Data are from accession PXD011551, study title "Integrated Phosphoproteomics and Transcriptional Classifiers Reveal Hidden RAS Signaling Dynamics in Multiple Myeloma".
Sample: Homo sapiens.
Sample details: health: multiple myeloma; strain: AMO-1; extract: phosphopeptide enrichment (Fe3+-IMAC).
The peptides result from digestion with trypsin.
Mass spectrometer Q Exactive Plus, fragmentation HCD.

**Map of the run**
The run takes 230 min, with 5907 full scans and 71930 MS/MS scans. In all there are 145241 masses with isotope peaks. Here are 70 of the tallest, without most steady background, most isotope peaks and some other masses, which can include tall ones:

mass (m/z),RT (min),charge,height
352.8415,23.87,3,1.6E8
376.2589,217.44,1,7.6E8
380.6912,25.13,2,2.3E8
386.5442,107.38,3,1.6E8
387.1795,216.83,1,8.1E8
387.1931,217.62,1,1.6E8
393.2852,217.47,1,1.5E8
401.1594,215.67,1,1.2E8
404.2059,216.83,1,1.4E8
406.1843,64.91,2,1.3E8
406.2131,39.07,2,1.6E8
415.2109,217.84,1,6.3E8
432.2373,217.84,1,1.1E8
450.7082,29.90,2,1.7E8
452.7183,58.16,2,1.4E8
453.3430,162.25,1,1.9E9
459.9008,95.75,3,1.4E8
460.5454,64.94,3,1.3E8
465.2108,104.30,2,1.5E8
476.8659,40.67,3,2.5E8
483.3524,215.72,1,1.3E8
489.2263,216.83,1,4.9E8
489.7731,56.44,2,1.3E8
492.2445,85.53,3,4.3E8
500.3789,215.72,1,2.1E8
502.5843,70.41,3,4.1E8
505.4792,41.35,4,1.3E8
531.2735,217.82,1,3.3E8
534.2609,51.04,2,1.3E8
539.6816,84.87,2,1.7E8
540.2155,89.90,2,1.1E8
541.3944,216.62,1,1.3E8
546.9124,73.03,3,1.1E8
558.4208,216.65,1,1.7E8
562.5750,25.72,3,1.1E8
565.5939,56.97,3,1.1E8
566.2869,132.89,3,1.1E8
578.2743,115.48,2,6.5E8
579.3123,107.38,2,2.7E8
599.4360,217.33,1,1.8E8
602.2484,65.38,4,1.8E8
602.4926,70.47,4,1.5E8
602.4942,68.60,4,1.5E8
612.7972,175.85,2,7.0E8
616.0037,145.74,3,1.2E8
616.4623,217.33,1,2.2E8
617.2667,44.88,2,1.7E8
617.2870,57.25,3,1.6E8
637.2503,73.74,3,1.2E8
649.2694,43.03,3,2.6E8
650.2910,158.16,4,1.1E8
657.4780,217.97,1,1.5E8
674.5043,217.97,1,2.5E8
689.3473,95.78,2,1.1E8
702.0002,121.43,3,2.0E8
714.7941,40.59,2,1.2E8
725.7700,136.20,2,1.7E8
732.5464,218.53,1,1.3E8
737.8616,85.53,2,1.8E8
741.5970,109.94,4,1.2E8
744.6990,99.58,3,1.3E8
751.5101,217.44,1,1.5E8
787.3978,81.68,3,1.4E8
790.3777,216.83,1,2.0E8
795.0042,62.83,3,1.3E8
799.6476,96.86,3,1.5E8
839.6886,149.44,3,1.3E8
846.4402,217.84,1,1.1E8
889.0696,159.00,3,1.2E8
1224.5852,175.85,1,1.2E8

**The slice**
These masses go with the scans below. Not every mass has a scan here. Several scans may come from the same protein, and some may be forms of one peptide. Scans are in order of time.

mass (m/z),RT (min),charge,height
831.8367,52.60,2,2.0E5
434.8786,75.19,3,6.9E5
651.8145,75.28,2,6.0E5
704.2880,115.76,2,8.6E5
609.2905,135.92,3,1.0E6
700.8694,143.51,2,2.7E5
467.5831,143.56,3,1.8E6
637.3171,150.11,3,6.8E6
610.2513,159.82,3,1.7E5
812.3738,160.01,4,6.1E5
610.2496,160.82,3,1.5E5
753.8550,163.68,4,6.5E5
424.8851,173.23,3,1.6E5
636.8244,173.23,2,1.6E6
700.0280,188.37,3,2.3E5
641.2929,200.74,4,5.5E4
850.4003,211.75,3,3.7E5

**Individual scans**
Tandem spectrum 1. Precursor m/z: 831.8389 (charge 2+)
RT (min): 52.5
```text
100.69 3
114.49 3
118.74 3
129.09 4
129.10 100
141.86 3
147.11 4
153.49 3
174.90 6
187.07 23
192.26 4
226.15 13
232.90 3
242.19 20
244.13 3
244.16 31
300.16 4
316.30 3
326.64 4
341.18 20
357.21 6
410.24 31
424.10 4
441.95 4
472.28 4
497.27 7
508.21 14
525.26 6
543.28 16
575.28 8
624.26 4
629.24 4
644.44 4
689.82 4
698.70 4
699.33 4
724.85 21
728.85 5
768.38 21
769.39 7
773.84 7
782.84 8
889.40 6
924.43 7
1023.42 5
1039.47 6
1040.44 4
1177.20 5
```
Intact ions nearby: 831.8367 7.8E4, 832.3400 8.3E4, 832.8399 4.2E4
Fragment ions: 147.11 [y1 +K], 244.16 [y2 +P], 508.21 [y4 +PS(+79.97)], 187.07 [b2 +GE], 300.16 [b3 +I], 543.28 [b5 +KD], 129.10 [y1-H2O], 226.15 [y2-H2O], 497.27 [y5-H3PO4], 768.38 [y8-H3PO4], 689.82 [y13-H3PO4^2], 410.24 [b4-H2O], 525.26 [b5-H2O], 699.33 [b7-H3PO4], 782.84 [precursor-H3PO4^2], 357.21 [int IKD]
Proposed sequence: GEIKDSS(+79.97)PSSSPS(+79.97)PK
Assignment confidence: 0.75
Could also be: GEIKDS(+79.97)SPSSSPS(+79.97)PK (prob. 0.20)
Localization is not certain.

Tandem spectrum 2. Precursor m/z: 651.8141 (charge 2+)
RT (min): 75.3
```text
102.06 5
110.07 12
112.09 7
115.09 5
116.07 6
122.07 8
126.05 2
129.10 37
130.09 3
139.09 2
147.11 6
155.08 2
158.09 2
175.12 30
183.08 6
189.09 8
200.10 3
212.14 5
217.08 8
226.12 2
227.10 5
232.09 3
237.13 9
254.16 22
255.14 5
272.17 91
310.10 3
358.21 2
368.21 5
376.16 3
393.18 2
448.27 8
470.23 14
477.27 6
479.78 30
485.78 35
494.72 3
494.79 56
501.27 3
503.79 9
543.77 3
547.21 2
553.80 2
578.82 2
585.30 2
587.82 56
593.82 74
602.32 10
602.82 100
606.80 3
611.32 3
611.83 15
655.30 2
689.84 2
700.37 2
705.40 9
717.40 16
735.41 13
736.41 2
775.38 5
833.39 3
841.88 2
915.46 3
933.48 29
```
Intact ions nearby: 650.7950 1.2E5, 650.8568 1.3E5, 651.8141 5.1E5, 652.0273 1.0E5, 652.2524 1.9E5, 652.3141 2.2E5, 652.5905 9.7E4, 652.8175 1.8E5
Fragment ions: 175.12 [y1 +R], 272.17 [y2 +P], 833.39 [y7], 543.77 [y9^2 +PR], 217.08 [b2 +SE], 470.23 [b4 +PR], 158.09 [y1-NH3], 254.16 [y2-H2O], 255.14 [y2-NH3], 735.41 [y7-H3PO4], 368.21 [y7-H3PO4^2], 494.79 [y9-H3PO4^2], 933.48 [b9-H3PO4], 189.09 [a2], 602.82 [precursor-H3PO4^2], 227.10 [int EP], 448.27 [int PRPP], 102.06 [imm(E)], 112.09 [imm(R-NH3)]
Proposed sequence: SEPRPPISS(+79.97)PR
Assignment confidence: 0.85

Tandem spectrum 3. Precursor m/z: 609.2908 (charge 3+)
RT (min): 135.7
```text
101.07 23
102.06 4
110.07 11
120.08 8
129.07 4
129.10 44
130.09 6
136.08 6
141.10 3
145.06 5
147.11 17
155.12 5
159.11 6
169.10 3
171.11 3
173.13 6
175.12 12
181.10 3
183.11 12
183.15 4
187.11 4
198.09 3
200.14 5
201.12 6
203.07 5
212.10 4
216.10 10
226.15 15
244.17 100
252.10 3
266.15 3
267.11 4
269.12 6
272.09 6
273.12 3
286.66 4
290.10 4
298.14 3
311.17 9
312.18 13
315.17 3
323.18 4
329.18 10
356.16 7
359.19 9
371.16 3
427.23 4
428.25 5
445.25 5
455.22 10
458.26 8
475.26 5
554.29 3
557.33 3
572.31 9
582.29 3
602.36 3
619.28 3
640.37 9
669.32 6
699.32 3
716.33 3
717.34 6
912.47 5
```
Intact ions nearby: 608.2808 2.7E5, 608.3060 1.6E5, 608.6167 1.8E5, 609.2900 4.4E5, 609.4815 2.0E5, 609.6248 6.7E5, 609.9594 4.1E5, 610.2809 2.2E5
Fragment ions: 147.11 [y1 +K], 244.17 [y2 +P], 359.19 [y3 +D], 458.26 [y4 +V], 557.33 [y5 +V], 201.12 [b2 +LS], 329.18 [b3 +Q], 428.25 [b4 +V], 717.34 [b7 +SDS], 129.10 [y1-H2O], 130.09 [y1-NH3], 226.15 [y2-H2O], 640.37 [y6-H3PO4], 912.47 [y9-H3PO4], 183.11 [b2-H2O], 311.17 [b3-H2O], 699.32 [b7-H2O], 173.13 [a2], 145.06 [int SG], 159.11 [int VS-CO], 169.10 [int VS-H2O], 187.11 [int VS], 198.09 [int SQ-H2O], 203.07 [int SD], 216.10 [int SQ], 272.09 [int SDS-H2O], 273.12 [int SGQ], 290.10 [int SDS], 315.17 [int SQV], 101.07 [imm(Q)]
Proposed sequence: LSQVSDSVSGQT(+79.97)VVDPK
Assignment confidence: 0.60
Could also be: LSQVSDSVS(+79.97)GQTVVDPK (prob. 0.35)
Localization is not certain.

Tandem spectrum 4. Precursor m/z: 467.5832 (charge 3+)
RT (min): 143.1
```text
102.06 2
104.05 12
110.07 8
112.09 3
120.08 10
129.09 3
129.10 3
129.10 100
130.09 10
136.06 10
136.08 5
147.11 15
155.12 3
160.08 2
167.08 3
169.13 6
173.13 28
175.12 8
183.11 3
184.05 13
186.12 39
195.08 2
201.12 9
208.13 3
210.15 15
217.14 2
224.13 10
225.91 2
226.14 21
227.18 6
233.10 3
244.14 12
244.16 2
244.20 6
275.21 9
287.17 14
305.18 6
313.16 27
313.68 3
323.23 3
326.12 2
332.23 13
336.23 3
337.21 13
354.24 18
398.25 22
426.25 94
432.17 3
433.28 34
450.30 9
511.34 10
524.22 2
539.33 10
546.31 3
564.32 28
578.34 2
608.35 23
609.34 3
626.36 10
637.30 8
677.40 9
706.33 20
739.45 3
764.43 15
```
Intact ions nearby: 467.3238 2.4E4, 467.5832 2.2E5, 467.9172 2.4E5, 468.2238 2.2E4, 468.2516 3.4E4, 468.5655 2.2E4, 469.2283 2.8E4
Fragment ions: 147.11 [y1 +K], 275.21 [y2 +K], 332.23 [y3 +G], 433.28 [y4 +T], 564.32 [y5 +M], 677.40 [y6 +L], 764.43 [y7 +S], 244.14 [b2 +RS], 524.22 [b4 +S(+79.97)L], 637.30 [b5 +L], 129.10 [y1-H2O], 130.09 [y1-NH3], 208.13 [y4-H2O^2], 546.31 [y5-H2O], 313.16 [b3-H3PO4], 426.25 [b4-H3PO4], 539.33 [b5-H3PO4], 626.36 [b6-H3PO4], 706.33 [b6-H2O], 313.68 [b6-H3PO4^2], 739.45 [b7-H3PO4], 173.13 [int LS-CO], 183.11 [int LS-H2O], 186.12 [int GK], 201.12 [int LS], 227.18 [int LL], 233.10 [int MT], 287.17 [int TGK], 104.05 [imm(M)], 112.09 [imm(R-NH3)]
Proposed sequence: RSS(+79.97)LLSLMTGKK
Assignment confidence: 0.98

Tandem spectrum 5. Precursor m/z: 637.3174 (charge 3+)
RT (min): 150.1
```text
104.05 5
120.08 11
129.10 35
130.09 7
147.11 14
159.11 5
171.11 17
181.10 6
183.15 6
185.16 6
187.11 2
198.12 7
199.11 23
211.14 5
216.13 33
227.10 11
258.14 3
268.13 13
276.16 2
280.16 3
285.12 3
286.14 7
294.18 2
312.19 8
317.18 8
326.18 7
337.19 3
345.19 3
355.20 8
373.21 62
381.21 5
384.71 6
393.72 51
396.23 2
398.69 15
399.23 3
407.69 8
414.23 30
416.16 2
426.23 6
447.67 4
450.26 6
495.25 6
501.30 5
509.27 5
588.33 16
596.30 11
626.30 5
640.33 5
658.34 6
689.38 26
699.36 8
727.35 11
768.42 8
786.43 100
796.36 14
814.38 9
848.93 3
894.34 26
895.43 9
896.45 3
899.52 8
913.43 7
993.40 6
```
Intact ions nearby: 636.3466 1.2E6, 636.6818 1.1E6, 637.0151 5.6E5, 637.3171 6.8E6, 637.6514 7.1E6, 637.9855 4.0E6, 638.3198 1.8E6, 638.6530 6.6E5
Fragment ions: 147.11 [y1 +K], 276.16 [y2 +E], 373.21 [y3 +P], 187.11 [y3^2], 501.30 [y4 +K], 588.33 [y5 +S], 689.38 [y6 +T], 345.19 [y6^2], 786.43 [y7 +P], 393.72 [y7^2], 899.52 [y8 +L], 450.26 [y8^2], 199.11 [b2 +TP], 312.19 [b3 +L], 129.10 [y1-H2O], 130.09 [y1-NH3], 258.14 [y2-H2O], 355.20 [y3-H2O], 384.71 [y7-H2O^2], 181.10 [b2-H2O], 294.18 [b3-H2O], 381.21 [b4-H2O], 509.27 [b5-H2O], 596.30 [b6-H3PO4], 727.35 [b7-H3PO4], 814.38 [b8-H3PO4], 894.34 [b8-H2O], 171.11 [a2], 183.15 [int PL-CO], 198.12 [int SK-H2O], 211.14 [int PL], 216.13 [int SK], 227.10 [int PE], 268.13 [int PTS-H2O], 286.14 [int PTS], 317.18 [int TSK], 414.23 [int PTSK], 426.23 [int PLSQ], 640.33 [int PTSKPE], 104.05 [imm(M)]
Proposed sequence: TPLSQS(+79.97)MSVLPTSKPEK
Assignment confidence: 0.60
Could also be: TPLS(+79.97)QSMSVLPTSKPEK (prob. 0.25); TPLSQSMS(+79.97)VLPTSKPEK (prob. 0.10)
Localization is not certain.

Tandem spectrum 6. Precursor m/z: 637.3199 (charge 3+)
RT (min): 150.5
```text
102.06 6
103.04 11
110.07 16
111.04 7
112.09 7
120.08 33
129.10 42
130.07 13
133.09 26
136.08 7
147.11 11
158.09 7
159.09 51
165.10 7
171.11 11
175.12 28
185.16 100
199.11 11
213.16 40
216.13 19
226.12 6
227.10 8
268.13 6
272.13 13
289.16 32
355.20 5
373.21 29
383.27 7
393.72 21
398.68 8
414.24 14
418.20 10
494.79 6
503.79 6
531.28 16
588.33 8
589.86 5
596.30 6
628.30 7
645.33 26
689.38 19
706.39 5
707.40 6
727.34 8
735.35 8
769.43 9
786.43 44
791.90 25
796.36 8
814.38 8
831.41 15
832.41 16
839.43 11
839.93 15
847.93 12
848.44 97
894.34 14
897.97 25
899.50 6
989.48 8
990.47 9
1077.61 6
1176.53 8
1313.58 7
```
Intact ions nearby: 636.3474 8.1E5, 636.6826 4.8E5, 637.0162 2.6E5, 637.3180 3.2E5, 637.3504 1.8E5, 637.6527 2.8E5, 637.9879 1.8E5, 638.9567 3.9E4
Fragment ions: 147.11 [y1 +K], 373.21 [y3 +PE], 588.33 [y5 +SK], 689.38 [y6 +T], 786.43 [y7 +P], 393.72 [y7^2], 899.50 [y8 +L], 199.11 [b2 +TP], 129.10 [y1-H2O], 355.20 [y3-H2O], 596.30 [b6-H3PO4], 727.34 [b7-H3PO4], 814.38 [b8-H3PO4], 894.34 [b8-H2O], 171.11 [a2], 102.06 [imm(E)]
Proposed sequence: TPLSQS(+79.97)MSVLPTSKPEK
Assignment confidence: 0.35
Could also be: TPLS(+79.97)QSMSVLPTSKPEK (prob. 0.30); T(+79.97)PLSQSMSVLPTSKPEK (prob. 0.20); TPLSQSMS(+79.97)VLPTSKPEK (prob. 0.15)
Localization is not certain.
Looks chimeric with: LVLIRHGESAWNLENR, 3+, precursor 636.35. Ions: 175.12 [y1], 213.16 [b2], 289.16 [y2], 418.20 [y3], 531.28 [y4], 645.33 [y5], 831.41 [y6], 989.48 [y8]

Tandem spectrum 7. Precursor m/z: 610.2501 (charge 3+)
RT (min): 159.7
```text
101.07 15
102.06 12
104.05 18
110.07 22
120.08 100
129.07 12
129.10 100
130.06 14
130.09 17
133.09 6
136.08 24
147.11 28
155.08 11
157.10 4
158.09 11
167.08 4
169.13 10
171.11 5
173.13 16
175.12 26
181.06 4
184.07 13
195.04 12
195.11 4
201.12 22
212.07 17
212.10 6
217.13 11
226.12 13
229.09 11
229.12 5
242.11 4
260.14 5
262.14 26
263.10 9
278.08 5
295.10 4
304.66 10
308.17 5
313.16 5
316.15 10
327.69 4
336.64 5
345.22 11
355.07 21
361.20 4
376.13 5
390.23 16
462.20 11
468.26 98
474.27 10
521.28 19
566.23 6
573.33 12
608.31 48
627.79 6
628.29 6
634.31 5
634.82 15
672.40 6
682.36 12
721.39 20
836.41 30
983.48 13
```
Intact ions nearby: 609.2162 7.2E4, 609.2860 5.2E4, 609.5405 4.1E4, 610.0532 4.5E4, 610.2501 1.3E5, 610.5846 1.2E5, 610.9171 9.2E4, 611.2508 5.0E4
Fragment ions: 147.11 [y1 +K], 262.14 [y2 +D], 390.23 [y3 +K], 521.28 [y4 +M], 608.31 [y5 +S], 304.66 [y5^2], 721.39 [y6 +L], 361.20 [y6^2], 836.41 [y7 +D], 983.48 [y8 +F], 229.09 [b2 +NN], 376.13 [b3 +M(+15.99)], 129.10 [y1-H2O], 130.09 [y1-NH3], 627.79 [y11-H3PO4^2], 212.07 [b2-NH3], 316.15 [int DLS], 462.20 [int SMKD], 104.05 [imm(M)], 120.08 [imm(F)], 628.29 [y11-H3PO4^2 isotope]
Proposed sequence: NNM(+15.99)TAS(+79.97)MFDLSMKDK
Assignment confidence: 0.90
Could also be: NNM(+15.99)T(+79.97)ASMFDLSMKDK (prob. 0.05)
Localization is not certain.

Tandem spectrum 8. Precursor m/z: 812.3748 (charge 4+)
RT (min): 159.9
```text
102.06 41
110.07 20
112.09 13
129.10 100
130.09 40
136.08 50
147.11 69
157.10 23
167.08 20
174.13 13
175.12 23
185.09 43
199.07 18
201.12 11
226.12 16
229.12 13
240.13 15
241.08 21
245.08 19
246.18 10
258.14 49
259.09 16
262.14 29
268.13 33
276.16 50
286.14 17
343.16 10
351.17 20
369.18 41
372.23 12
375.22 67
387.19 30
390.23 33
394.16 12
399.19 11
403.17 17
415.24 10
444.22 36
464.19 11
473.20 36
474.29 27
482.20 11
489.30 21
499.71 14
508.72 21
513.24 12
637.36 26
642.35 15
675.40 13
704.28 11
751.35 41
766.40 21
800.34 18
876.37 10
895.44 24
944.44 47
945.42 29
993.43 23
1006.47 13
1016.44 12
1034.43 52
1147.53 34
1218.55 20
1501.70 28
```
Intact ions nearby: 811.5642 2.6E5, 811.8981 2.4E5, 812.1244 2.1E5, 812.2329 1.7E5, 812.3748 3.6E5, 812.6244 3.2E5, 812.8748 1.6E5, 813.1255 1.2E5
Fragment ions: 147.11 [y1 +K], 262.14 [y2 +D], 390.23 [y3 +K], 489.30 [y4 +V], 675.40 [y6 +SV], 800.34 [y14^2], 993.43 [y18^2], 704.28 [b7], 403.17 [b8^2 +T], 876.37 [b9 +A], 482.20 [b10^2 +S], 1034.43 [b11 +A], 1147.53 [b12 +I], 129.10 [y1-H2O], 130.09 [y1-NH3], 1218.55 [y11-H3PO4], 1501.70 [y14-H3PO4], 751.35 [y14-H3PO4^2], 944.44 [y18-H3PO4^2], 226.12 [b2-NH3], 394.16 [b8-H2O^2], 473.20 [b10-H2O^2], 1016.44 [b11-H2O], 508.72 [b11-H2O^2], 268.13 [int PST-H2O], 286.14 [int PST], 387.19 [int PSTT], 399.19 [int PSVD], 102.06 [imm(E)]
Proposed sequence: NKDSGSDTASAIIPSTTPSVDS(+79.97)DDESVVKDK picked at isotope +1
Assignment confidence: 0.60
Could also be: NKDSGSDTASAIIPSTTPS(+79.97)VDSDDESVVKDK picked at isotope +1 (prob. 0.25)
Localization is not certain.

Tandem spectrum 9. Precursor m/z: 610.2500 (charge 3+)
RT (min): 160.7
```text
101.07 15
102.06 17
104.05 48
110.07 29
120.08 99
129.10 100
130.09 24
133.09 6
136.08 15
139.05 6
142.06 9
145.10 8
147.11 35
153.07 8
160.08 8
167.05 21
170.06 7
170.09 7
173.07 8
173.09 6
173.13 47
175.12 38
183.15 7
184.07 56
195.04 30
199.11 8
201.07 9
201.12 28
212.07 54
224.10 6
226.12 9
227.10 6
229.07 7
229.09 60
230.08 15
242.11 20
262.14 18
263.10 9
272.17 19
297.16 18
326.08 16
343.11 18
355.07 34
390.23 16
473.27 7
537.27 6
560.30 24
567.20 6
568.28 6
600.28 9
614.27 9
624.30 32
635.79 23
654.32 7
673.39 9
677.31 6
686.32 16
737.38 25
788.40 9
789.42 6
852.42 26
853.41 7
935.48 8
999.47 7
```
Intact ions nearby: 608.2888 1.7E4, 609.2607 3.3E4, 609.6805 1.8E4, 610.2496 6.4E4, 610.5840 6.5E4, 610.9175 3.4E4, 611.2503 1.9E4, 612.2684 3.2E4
The same precursor as scan 7. A modification may sit on another residue here, which would move the fragments between the two sites. Shared peaks include scan 7's b2, y1, y2 and y3.
Fragment ions: 147.11 [y1 +K], 262.14 [y2 +D], 390.23 [y3 +K], 537.27 [y4 +M(+15.99)], 624.30 [y5 +S], 737.38 [y6 +L], 852.42 [y7 +D], 999.47 [y8 +F], 229.09 [b2 +NN], 129.10 [y1-H2O], 130.09 [y1-NH3], 473.27 [y4-CH4SO], 560.30 [y5-CH4SO], 673.39 [y6-CH4SO], 935.48 [y8-CH4SO], 600.28 [y10-H3PO4^2], 635.79 [y11-H3PO4^2], 686.32 [y12-H3PO4^2], 212.07 [b2-NH3], 343.11 [b3-NH3], 145.10 [int TA-CO], 173.09 [int TA], 173.13 [int LS-CO], 201.12 [int LS], 263.10 [int FD], 104.05 [imm(M)], 120.08 [imm(F)]
Proposed sequence: NNMTAS(+79.97)MFDLSM(+15.99)KDK
Assignment confidence: 0.99

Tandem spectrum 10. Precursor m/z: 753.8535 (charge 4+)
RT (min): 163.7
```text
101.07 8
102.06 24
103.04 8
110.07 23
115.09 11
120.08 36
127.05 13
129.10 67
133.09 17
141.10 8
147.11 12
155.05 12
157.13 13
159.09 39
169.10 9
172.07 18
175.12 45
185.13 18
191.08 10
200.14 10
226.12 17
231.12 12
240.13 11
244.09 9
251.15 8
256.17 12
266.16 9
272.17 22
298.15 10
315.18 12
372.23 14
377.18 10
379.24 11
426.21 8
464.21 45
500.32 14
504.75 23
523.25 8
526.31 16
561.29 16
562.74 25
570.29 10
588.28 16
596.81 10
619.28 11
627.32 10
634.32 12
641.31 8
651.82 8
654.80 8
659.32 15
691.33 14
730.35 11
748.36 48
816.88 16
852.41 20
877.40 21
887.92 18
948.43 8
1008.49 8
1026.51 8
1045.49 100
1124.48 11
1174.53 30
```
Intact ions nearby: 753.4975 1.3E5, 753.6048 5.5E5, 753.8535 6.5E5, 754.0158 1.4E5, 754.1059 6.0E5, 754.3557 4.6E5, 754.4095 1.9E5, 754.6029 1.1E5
Fragment ions: 175.12 [y1 +R], 377.18 [y3 +SD], 464.21 [y4 +S], 634.32 [y6 +GL], 691.33 [y7 +G], 748.36 [y8 +G], 877.40 [y9 +E], 948.43 [y10 +A], 1045.49 [y11 +P], 523.25 [y11^2], 1174.53 [y12 +E], 651.82 [y13^2 +K], 816.88 [y16^2 +GSW], 852.41 [y17^2 +A], 887.92 [y18^2 +A], 266.16 [b2 +KH], 379.24 [b3 +L], 526.31 [b4 +F], 1124.48 [b9], 562.74 [b9^2], 619.28 [b10^2 +L], 654.80 [b11^2 +A], 730.35 [y8-H2O], 1026.51 [b9-H3PO4], 570.29 [b10-H3PO4^2], 141.10 [int PA-CO], 157.13 [int LA-CO], 169.10 [int PA], 172.07 [int GGG], 185.13 [int LA], 244.09 [int EN], 251.15 [int HL], 256.17 [int LAA], 315.18 [int WK], 102.06 [imm(E)], 110.07 [imm(H)], 120.08 [imm(F)], 159.09 [imm(W)]
Proposed sequence: KHLFS(+79.97)STENLAAGSWKEPAEGGGLSSDR picked at isotope +1
Assignment confidence: 0.40
Could also be: KHLFSS(+79.97)TENLAAGSWKEPAEGGGLSSDR picked at isotope +1 (prob. 0.35); KHLFSST(+79.97)ENLAAGSWKEPAEGGGLSSDR picked at isotope +1 (prob. 0.25)
Localization is not certain.

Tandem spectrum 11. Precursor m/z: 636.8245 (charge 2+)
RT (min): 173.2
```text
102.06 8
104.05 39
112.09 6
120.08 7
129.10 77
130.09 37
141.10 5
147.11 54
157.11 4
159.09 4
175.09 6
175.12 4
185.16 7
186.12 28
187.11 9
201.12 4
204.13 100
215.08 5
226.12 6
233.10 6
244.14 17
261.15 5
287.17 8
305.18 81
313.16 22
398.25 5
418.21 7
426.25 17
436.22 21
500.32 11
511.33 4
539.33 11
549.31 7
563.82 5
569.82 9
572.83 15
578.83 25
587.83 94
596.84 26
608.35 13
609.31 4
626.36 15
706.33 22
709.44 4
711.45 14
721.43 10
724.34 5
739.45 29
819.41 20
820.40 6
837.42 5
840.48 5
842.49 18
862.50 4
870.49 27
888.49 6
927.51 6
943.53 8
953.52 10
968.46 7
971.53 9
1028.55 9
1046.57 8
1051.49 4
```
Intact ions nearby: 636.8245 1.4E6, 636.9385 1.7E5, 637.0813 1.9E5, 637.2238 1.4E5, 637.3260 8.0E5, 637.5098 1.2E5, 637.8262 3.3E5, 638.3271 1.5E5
Relative to scan 4, this peptide measures about 128.09 Da lighter. Shared peaks include scan 4's b2 and y1. Moved by the same mass: that scan's y3 to 204.13 (y2 here), y4 to 305.18 (y3 here), y5 to 436.22 (y4 here), y6 to 549.31 (y5 here).
Fragment ions: 147.11 [y1 +K], 204.13 [y2 +G], 305.18 [y3 +T], 436.22 [y4 +M], 549.31 [y5 +L], 862.50 [y8 +LLS], 244.14 [b2 +RS], 724.34 [b6], 837.42 [b7 +L], 968.46 [b8 +M], 129.10 [y1-H2O], 130.09 [y1-NH3], 186.12 [y2-H2O], 187.11 [y2-NH3], 287.17 [y3-H2O], 418.21 [y4-H2O], 313.16 [b3-H3PO4], 426.25 [b4-H3PO4], 539.33 [b5-H3PO4], 626.36 [b6-H3PO4], 706.33 [b6-H2O], 739.45 [b7-H3PO4], 819.41 [b7-H2O], 870.49 [b8-H3PO4], 971.53 [b9-H3PO4], 1051.49 [b9-H2O], 1028.55 [b10-H3PO4], 587.83 [precursor-H3PO4^2], 201.12 [int LS], 215.08 [int MT-H2O], 233.10 [int MT], 104.05 [imm(M)], 112.09 [imm(R-NH3)]
Proposed sequence: RSS(+79.97)LLSLMTGK
Assignment confidence: 0.95
Could also be: RS(+79.97)SLLSLMTGK (prob. 0.05)
Localization is not certain.

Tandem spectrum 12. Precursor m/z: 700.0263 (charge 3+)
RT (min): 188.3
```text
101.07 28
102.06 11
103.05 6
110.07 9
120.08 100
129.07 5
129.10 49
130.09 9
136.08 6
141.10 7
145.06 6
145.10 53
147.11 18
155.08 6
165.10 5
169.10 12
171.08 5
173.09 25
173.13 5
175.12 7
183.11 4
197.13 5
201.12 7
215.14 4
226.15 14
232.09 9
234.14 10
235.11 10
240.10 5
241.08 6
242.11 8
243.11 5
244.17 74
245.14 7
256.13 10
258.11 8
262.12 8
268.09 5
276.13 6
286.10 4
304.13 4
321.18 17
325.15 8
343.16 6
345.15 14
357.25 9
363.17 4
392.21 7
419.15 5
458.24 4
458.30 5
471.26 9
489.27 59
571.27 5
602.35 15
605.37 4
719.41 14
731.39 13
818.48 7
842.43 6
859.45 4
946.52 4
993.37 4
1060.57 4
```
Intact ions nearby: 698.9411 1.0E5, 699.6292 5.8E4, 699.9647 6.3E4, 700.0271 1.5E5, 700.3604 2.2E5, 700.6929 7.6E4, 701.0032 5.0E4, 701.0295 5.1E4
Fragment ions: 147.11 [y1 +K], 244.17 [y2 +P], 357.25 [y3 +L], 458.30 [y4 +T], 605.37 [y5 +F], 719.41 [y6 +N], 818.48 [y7 +V], 1060.57 [y9 +NQ], 173.09 [b2 +TA], 129.10 [y1-H2O], 130.09 [y1-NH3], 226.15 [y2-H2O], 155.08 [b2-H2O], 242.11 [b3-H3PO4], 343.16 [b4-H3PO4], 571.27 [b6-H3PO4], 145.10 [a2], 197.13 [int TL-H2O], 215.14 [int TL], 243.11 [int NQ], 262.12 [int NF], 345.15 [int NFT-H2O], 363.17 [int NFT], 101.07 [imm(Q)], 120.08 [imm(F)]
Proposed sequence: TAS(+79.97)TDLKQLNQVNFTLPK
Assignment confidence: 0.80
Could also be: TAST(+79.97)DLKQLNQVNFTLPK (prob. 0.15)
Localization is not certain.

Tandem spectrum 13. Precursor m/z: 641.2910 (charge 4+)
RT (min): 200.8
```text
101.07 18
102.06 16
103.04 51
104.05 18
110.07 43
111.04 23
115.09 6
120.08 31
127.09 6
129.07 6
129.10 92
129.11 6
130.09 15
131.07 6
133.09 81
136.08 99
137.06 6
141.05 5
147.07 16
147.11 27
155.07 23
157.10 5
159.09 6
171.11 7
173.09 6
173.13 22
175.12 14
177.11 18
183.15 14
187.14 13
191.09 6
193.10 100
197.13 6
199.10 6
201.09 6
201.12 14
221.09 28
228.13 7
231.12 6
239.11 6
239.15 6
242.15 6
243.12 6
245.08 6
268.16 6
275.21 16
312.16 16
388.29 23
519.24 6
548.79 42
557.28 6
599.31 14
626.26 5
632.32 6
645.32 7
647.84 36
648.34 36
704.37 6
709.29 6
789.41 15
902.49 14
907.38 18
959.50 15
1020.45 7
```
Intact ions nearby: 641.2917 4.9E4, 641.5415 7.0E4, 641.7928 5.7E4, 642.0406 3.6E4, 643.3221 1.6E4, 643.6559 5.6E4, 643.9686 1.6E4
Fragment ions: 147.11 [y1 +K], 275.21 [y2 +K], 388.29 [y3 +I], 902.49 [y8], 959.50 [y9 +G], 548.79 [y10^2 +H], 599.31 [y11^2 +T], 647.84 [y12^2 +P], 704.37 [y13^2 +I], 221.09 [b2 +GY], 129.10 [y1-H2O], 130.09 [y1-NH3], 645.32 [b6-H3PO4], 193.10 [a2], 228.13 [int LN], 239.11 [int TH], 104.05 [imm(M)], 110.07 [imm(H)], 136.08 [imm(Y)], 648.34 [y12^2 isotope]
Proposed sequence: GYLT(+79.97)DLNS(+79.97)MIPTHGGDINDIKK
Assignment confidence: 0.98

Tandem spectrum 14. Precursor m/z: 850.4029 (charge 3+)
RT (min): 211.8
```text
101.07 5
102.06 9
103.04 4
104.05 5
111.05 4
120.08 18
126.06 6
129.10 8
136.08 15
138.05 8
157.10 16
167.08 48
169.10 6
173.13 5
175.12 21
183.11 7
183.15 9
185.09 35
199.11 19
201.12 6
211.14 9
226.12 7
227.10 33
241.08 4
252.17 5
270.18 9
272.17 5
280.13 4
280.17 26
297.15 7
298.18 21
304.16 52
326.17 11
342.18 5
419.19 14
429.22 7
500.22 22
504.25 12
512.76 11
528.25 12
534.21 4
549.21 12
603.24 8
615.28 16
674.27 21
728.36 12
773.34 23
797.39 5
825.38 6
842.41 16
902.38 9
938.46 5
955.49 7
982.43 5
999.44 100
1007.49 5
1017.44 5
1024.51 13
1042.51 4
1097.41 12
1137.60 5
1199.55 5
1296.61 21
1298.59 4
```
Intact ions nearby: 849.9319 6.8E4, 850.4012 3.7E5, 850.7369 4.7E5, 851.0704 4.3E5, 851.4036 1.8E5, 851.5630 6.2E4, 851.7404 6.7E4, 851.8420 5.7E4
Fragment ions: 175.12 [y1 +R], 304.16 [y2 +E], 419.19 [y3 +D], 534.21 [y4 +D], 1097.41 [y9], 549.21 [y9^2], 185.09 [b2 +SP], 298.18 [b3 +I], 429.22 [b4 +M], 615.28 [b6 +AD], 728.36 [b7 +L], 842.41 [b8 +N], 955.49 [b9 +L], 603.24 [y5-H3PO4], 674.27 [y6-H3PO4], 773.34 [y7-H3PO4], 902.38 [y8-H3PO4], 999.44 [y9-H3PO4], 500.22 [y9-H3PO4^2], 1199.55 [y11-H3PO4], 1296.61 [y12-H3PO4], 167.08 [b2-H2O], 280.17 [b3-H2O], 825.38 [b8-NH3], 938.46 [b9-NH3], 1024.51 [b10-H2O], 1137.60 [b11-H2O], 157.10 [a2], 270.18 [a3], 173.13 [int LS-CO], 183.11 [int LS-H2O], 183.15 [int PI-CO], 199.11 [int PE-CO], 201.12 [int LS], 211.14 [int PI], 227.10 [int PE], 326.17 [int PEV], 342.18 [int PIM], 528.25 [int PIMAD], 102.06 [imm(E)], 104.05 [imm(M)]
Proposed sequence: SPIMADLNLSLPSIPEVAS(+79.97)DDER
Assignment confidence: 0.99

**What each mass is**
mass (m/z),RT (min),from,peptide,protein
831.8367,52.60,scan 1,GEIKDSS(+79.97)PSSSPS(+79.97)PK (site uncertain),RAB11FIP1
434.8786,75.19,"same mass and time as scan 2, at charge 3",SEPRPPISS(+79.97)PR,RAB11FIP1
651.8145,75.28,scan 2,SEPRPPISS(+79.97)PR,RAB11FIP1
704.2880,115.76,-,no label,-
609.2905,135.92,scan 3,LSQVSDSVSGQT(+79.97)VVDPK (site uncertain),PRPF6
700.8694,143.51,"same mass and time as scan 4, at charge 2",RSS(+79.97)LLSLMTGKK,RAB11FIP1
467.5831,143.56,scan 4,RSS(+79.97)LLSLMTGKK,RAB11FIP1
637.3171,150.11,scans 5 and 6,TPLSQS(+79.97)MSVLPTSKPEK (site uncertain),RAB11FIP1
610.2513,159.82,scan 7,NNM(+15.99)TAS(+79.97)MFDLSMKDK (site uncertain),RAB11FIP1 (or a close relative)
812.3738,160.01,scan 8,NKDSGSDTASAIIPSTTPSVDS(+79.97)DDESVVKDK picked at isotope +1 (site uncertain),RAB11FIP1
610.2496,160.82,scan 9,NNMTAS(+79.97)MFDLSM(+15.99)KDK,RAB11FIP1 (or a close relative)
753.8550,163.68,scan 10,KHLFS(+79.97)STENLAAGSWKEPAEGGGLSSDR picked at isotope +1 (site uncertain),RAB11FIP1
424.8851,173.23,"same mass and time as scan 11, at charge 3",RSS(+79.97)LLSLMTGK (site uncertain),RAB11FIP1
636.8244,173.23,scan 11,RSS(+79.97)LLSLMTGK (site uncertain),RAB11FIP1
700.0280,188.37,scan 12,TAS(+79.97)TDLKQLNQVNFTLPK (site uncertain),RAB11FIP1
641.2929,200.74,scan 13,GYLT(+79.97)DLNS(+79.97)MIPTHGGDINDIKK,PRPF6
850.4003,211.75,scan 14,SPIMADLNLSLPSIPEVAS(+79.97)DDER,RAB11FIP1

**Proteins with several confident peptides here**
- Scans 1, 2, 4, 5, 6, 7, 8, 9, 10, 11, 12 and 14: 10 peptides of Rab11 family-interacting protein 1 (RAB11FIP1, Q6WKZ4). These scans cover residues 151-165, 181-211, 229-245, 278-295, 333-347, 352-379, 433-444, 521-531 and 949-971 of its 1283 residues. 1 of the peptides could also come from a close relative.
- Scans 3 and 13: 2 peptides of Pre-mRNA-processing factor 6 (PRPF6, O94906). These scans cover residues 255-293 of its 941 residues.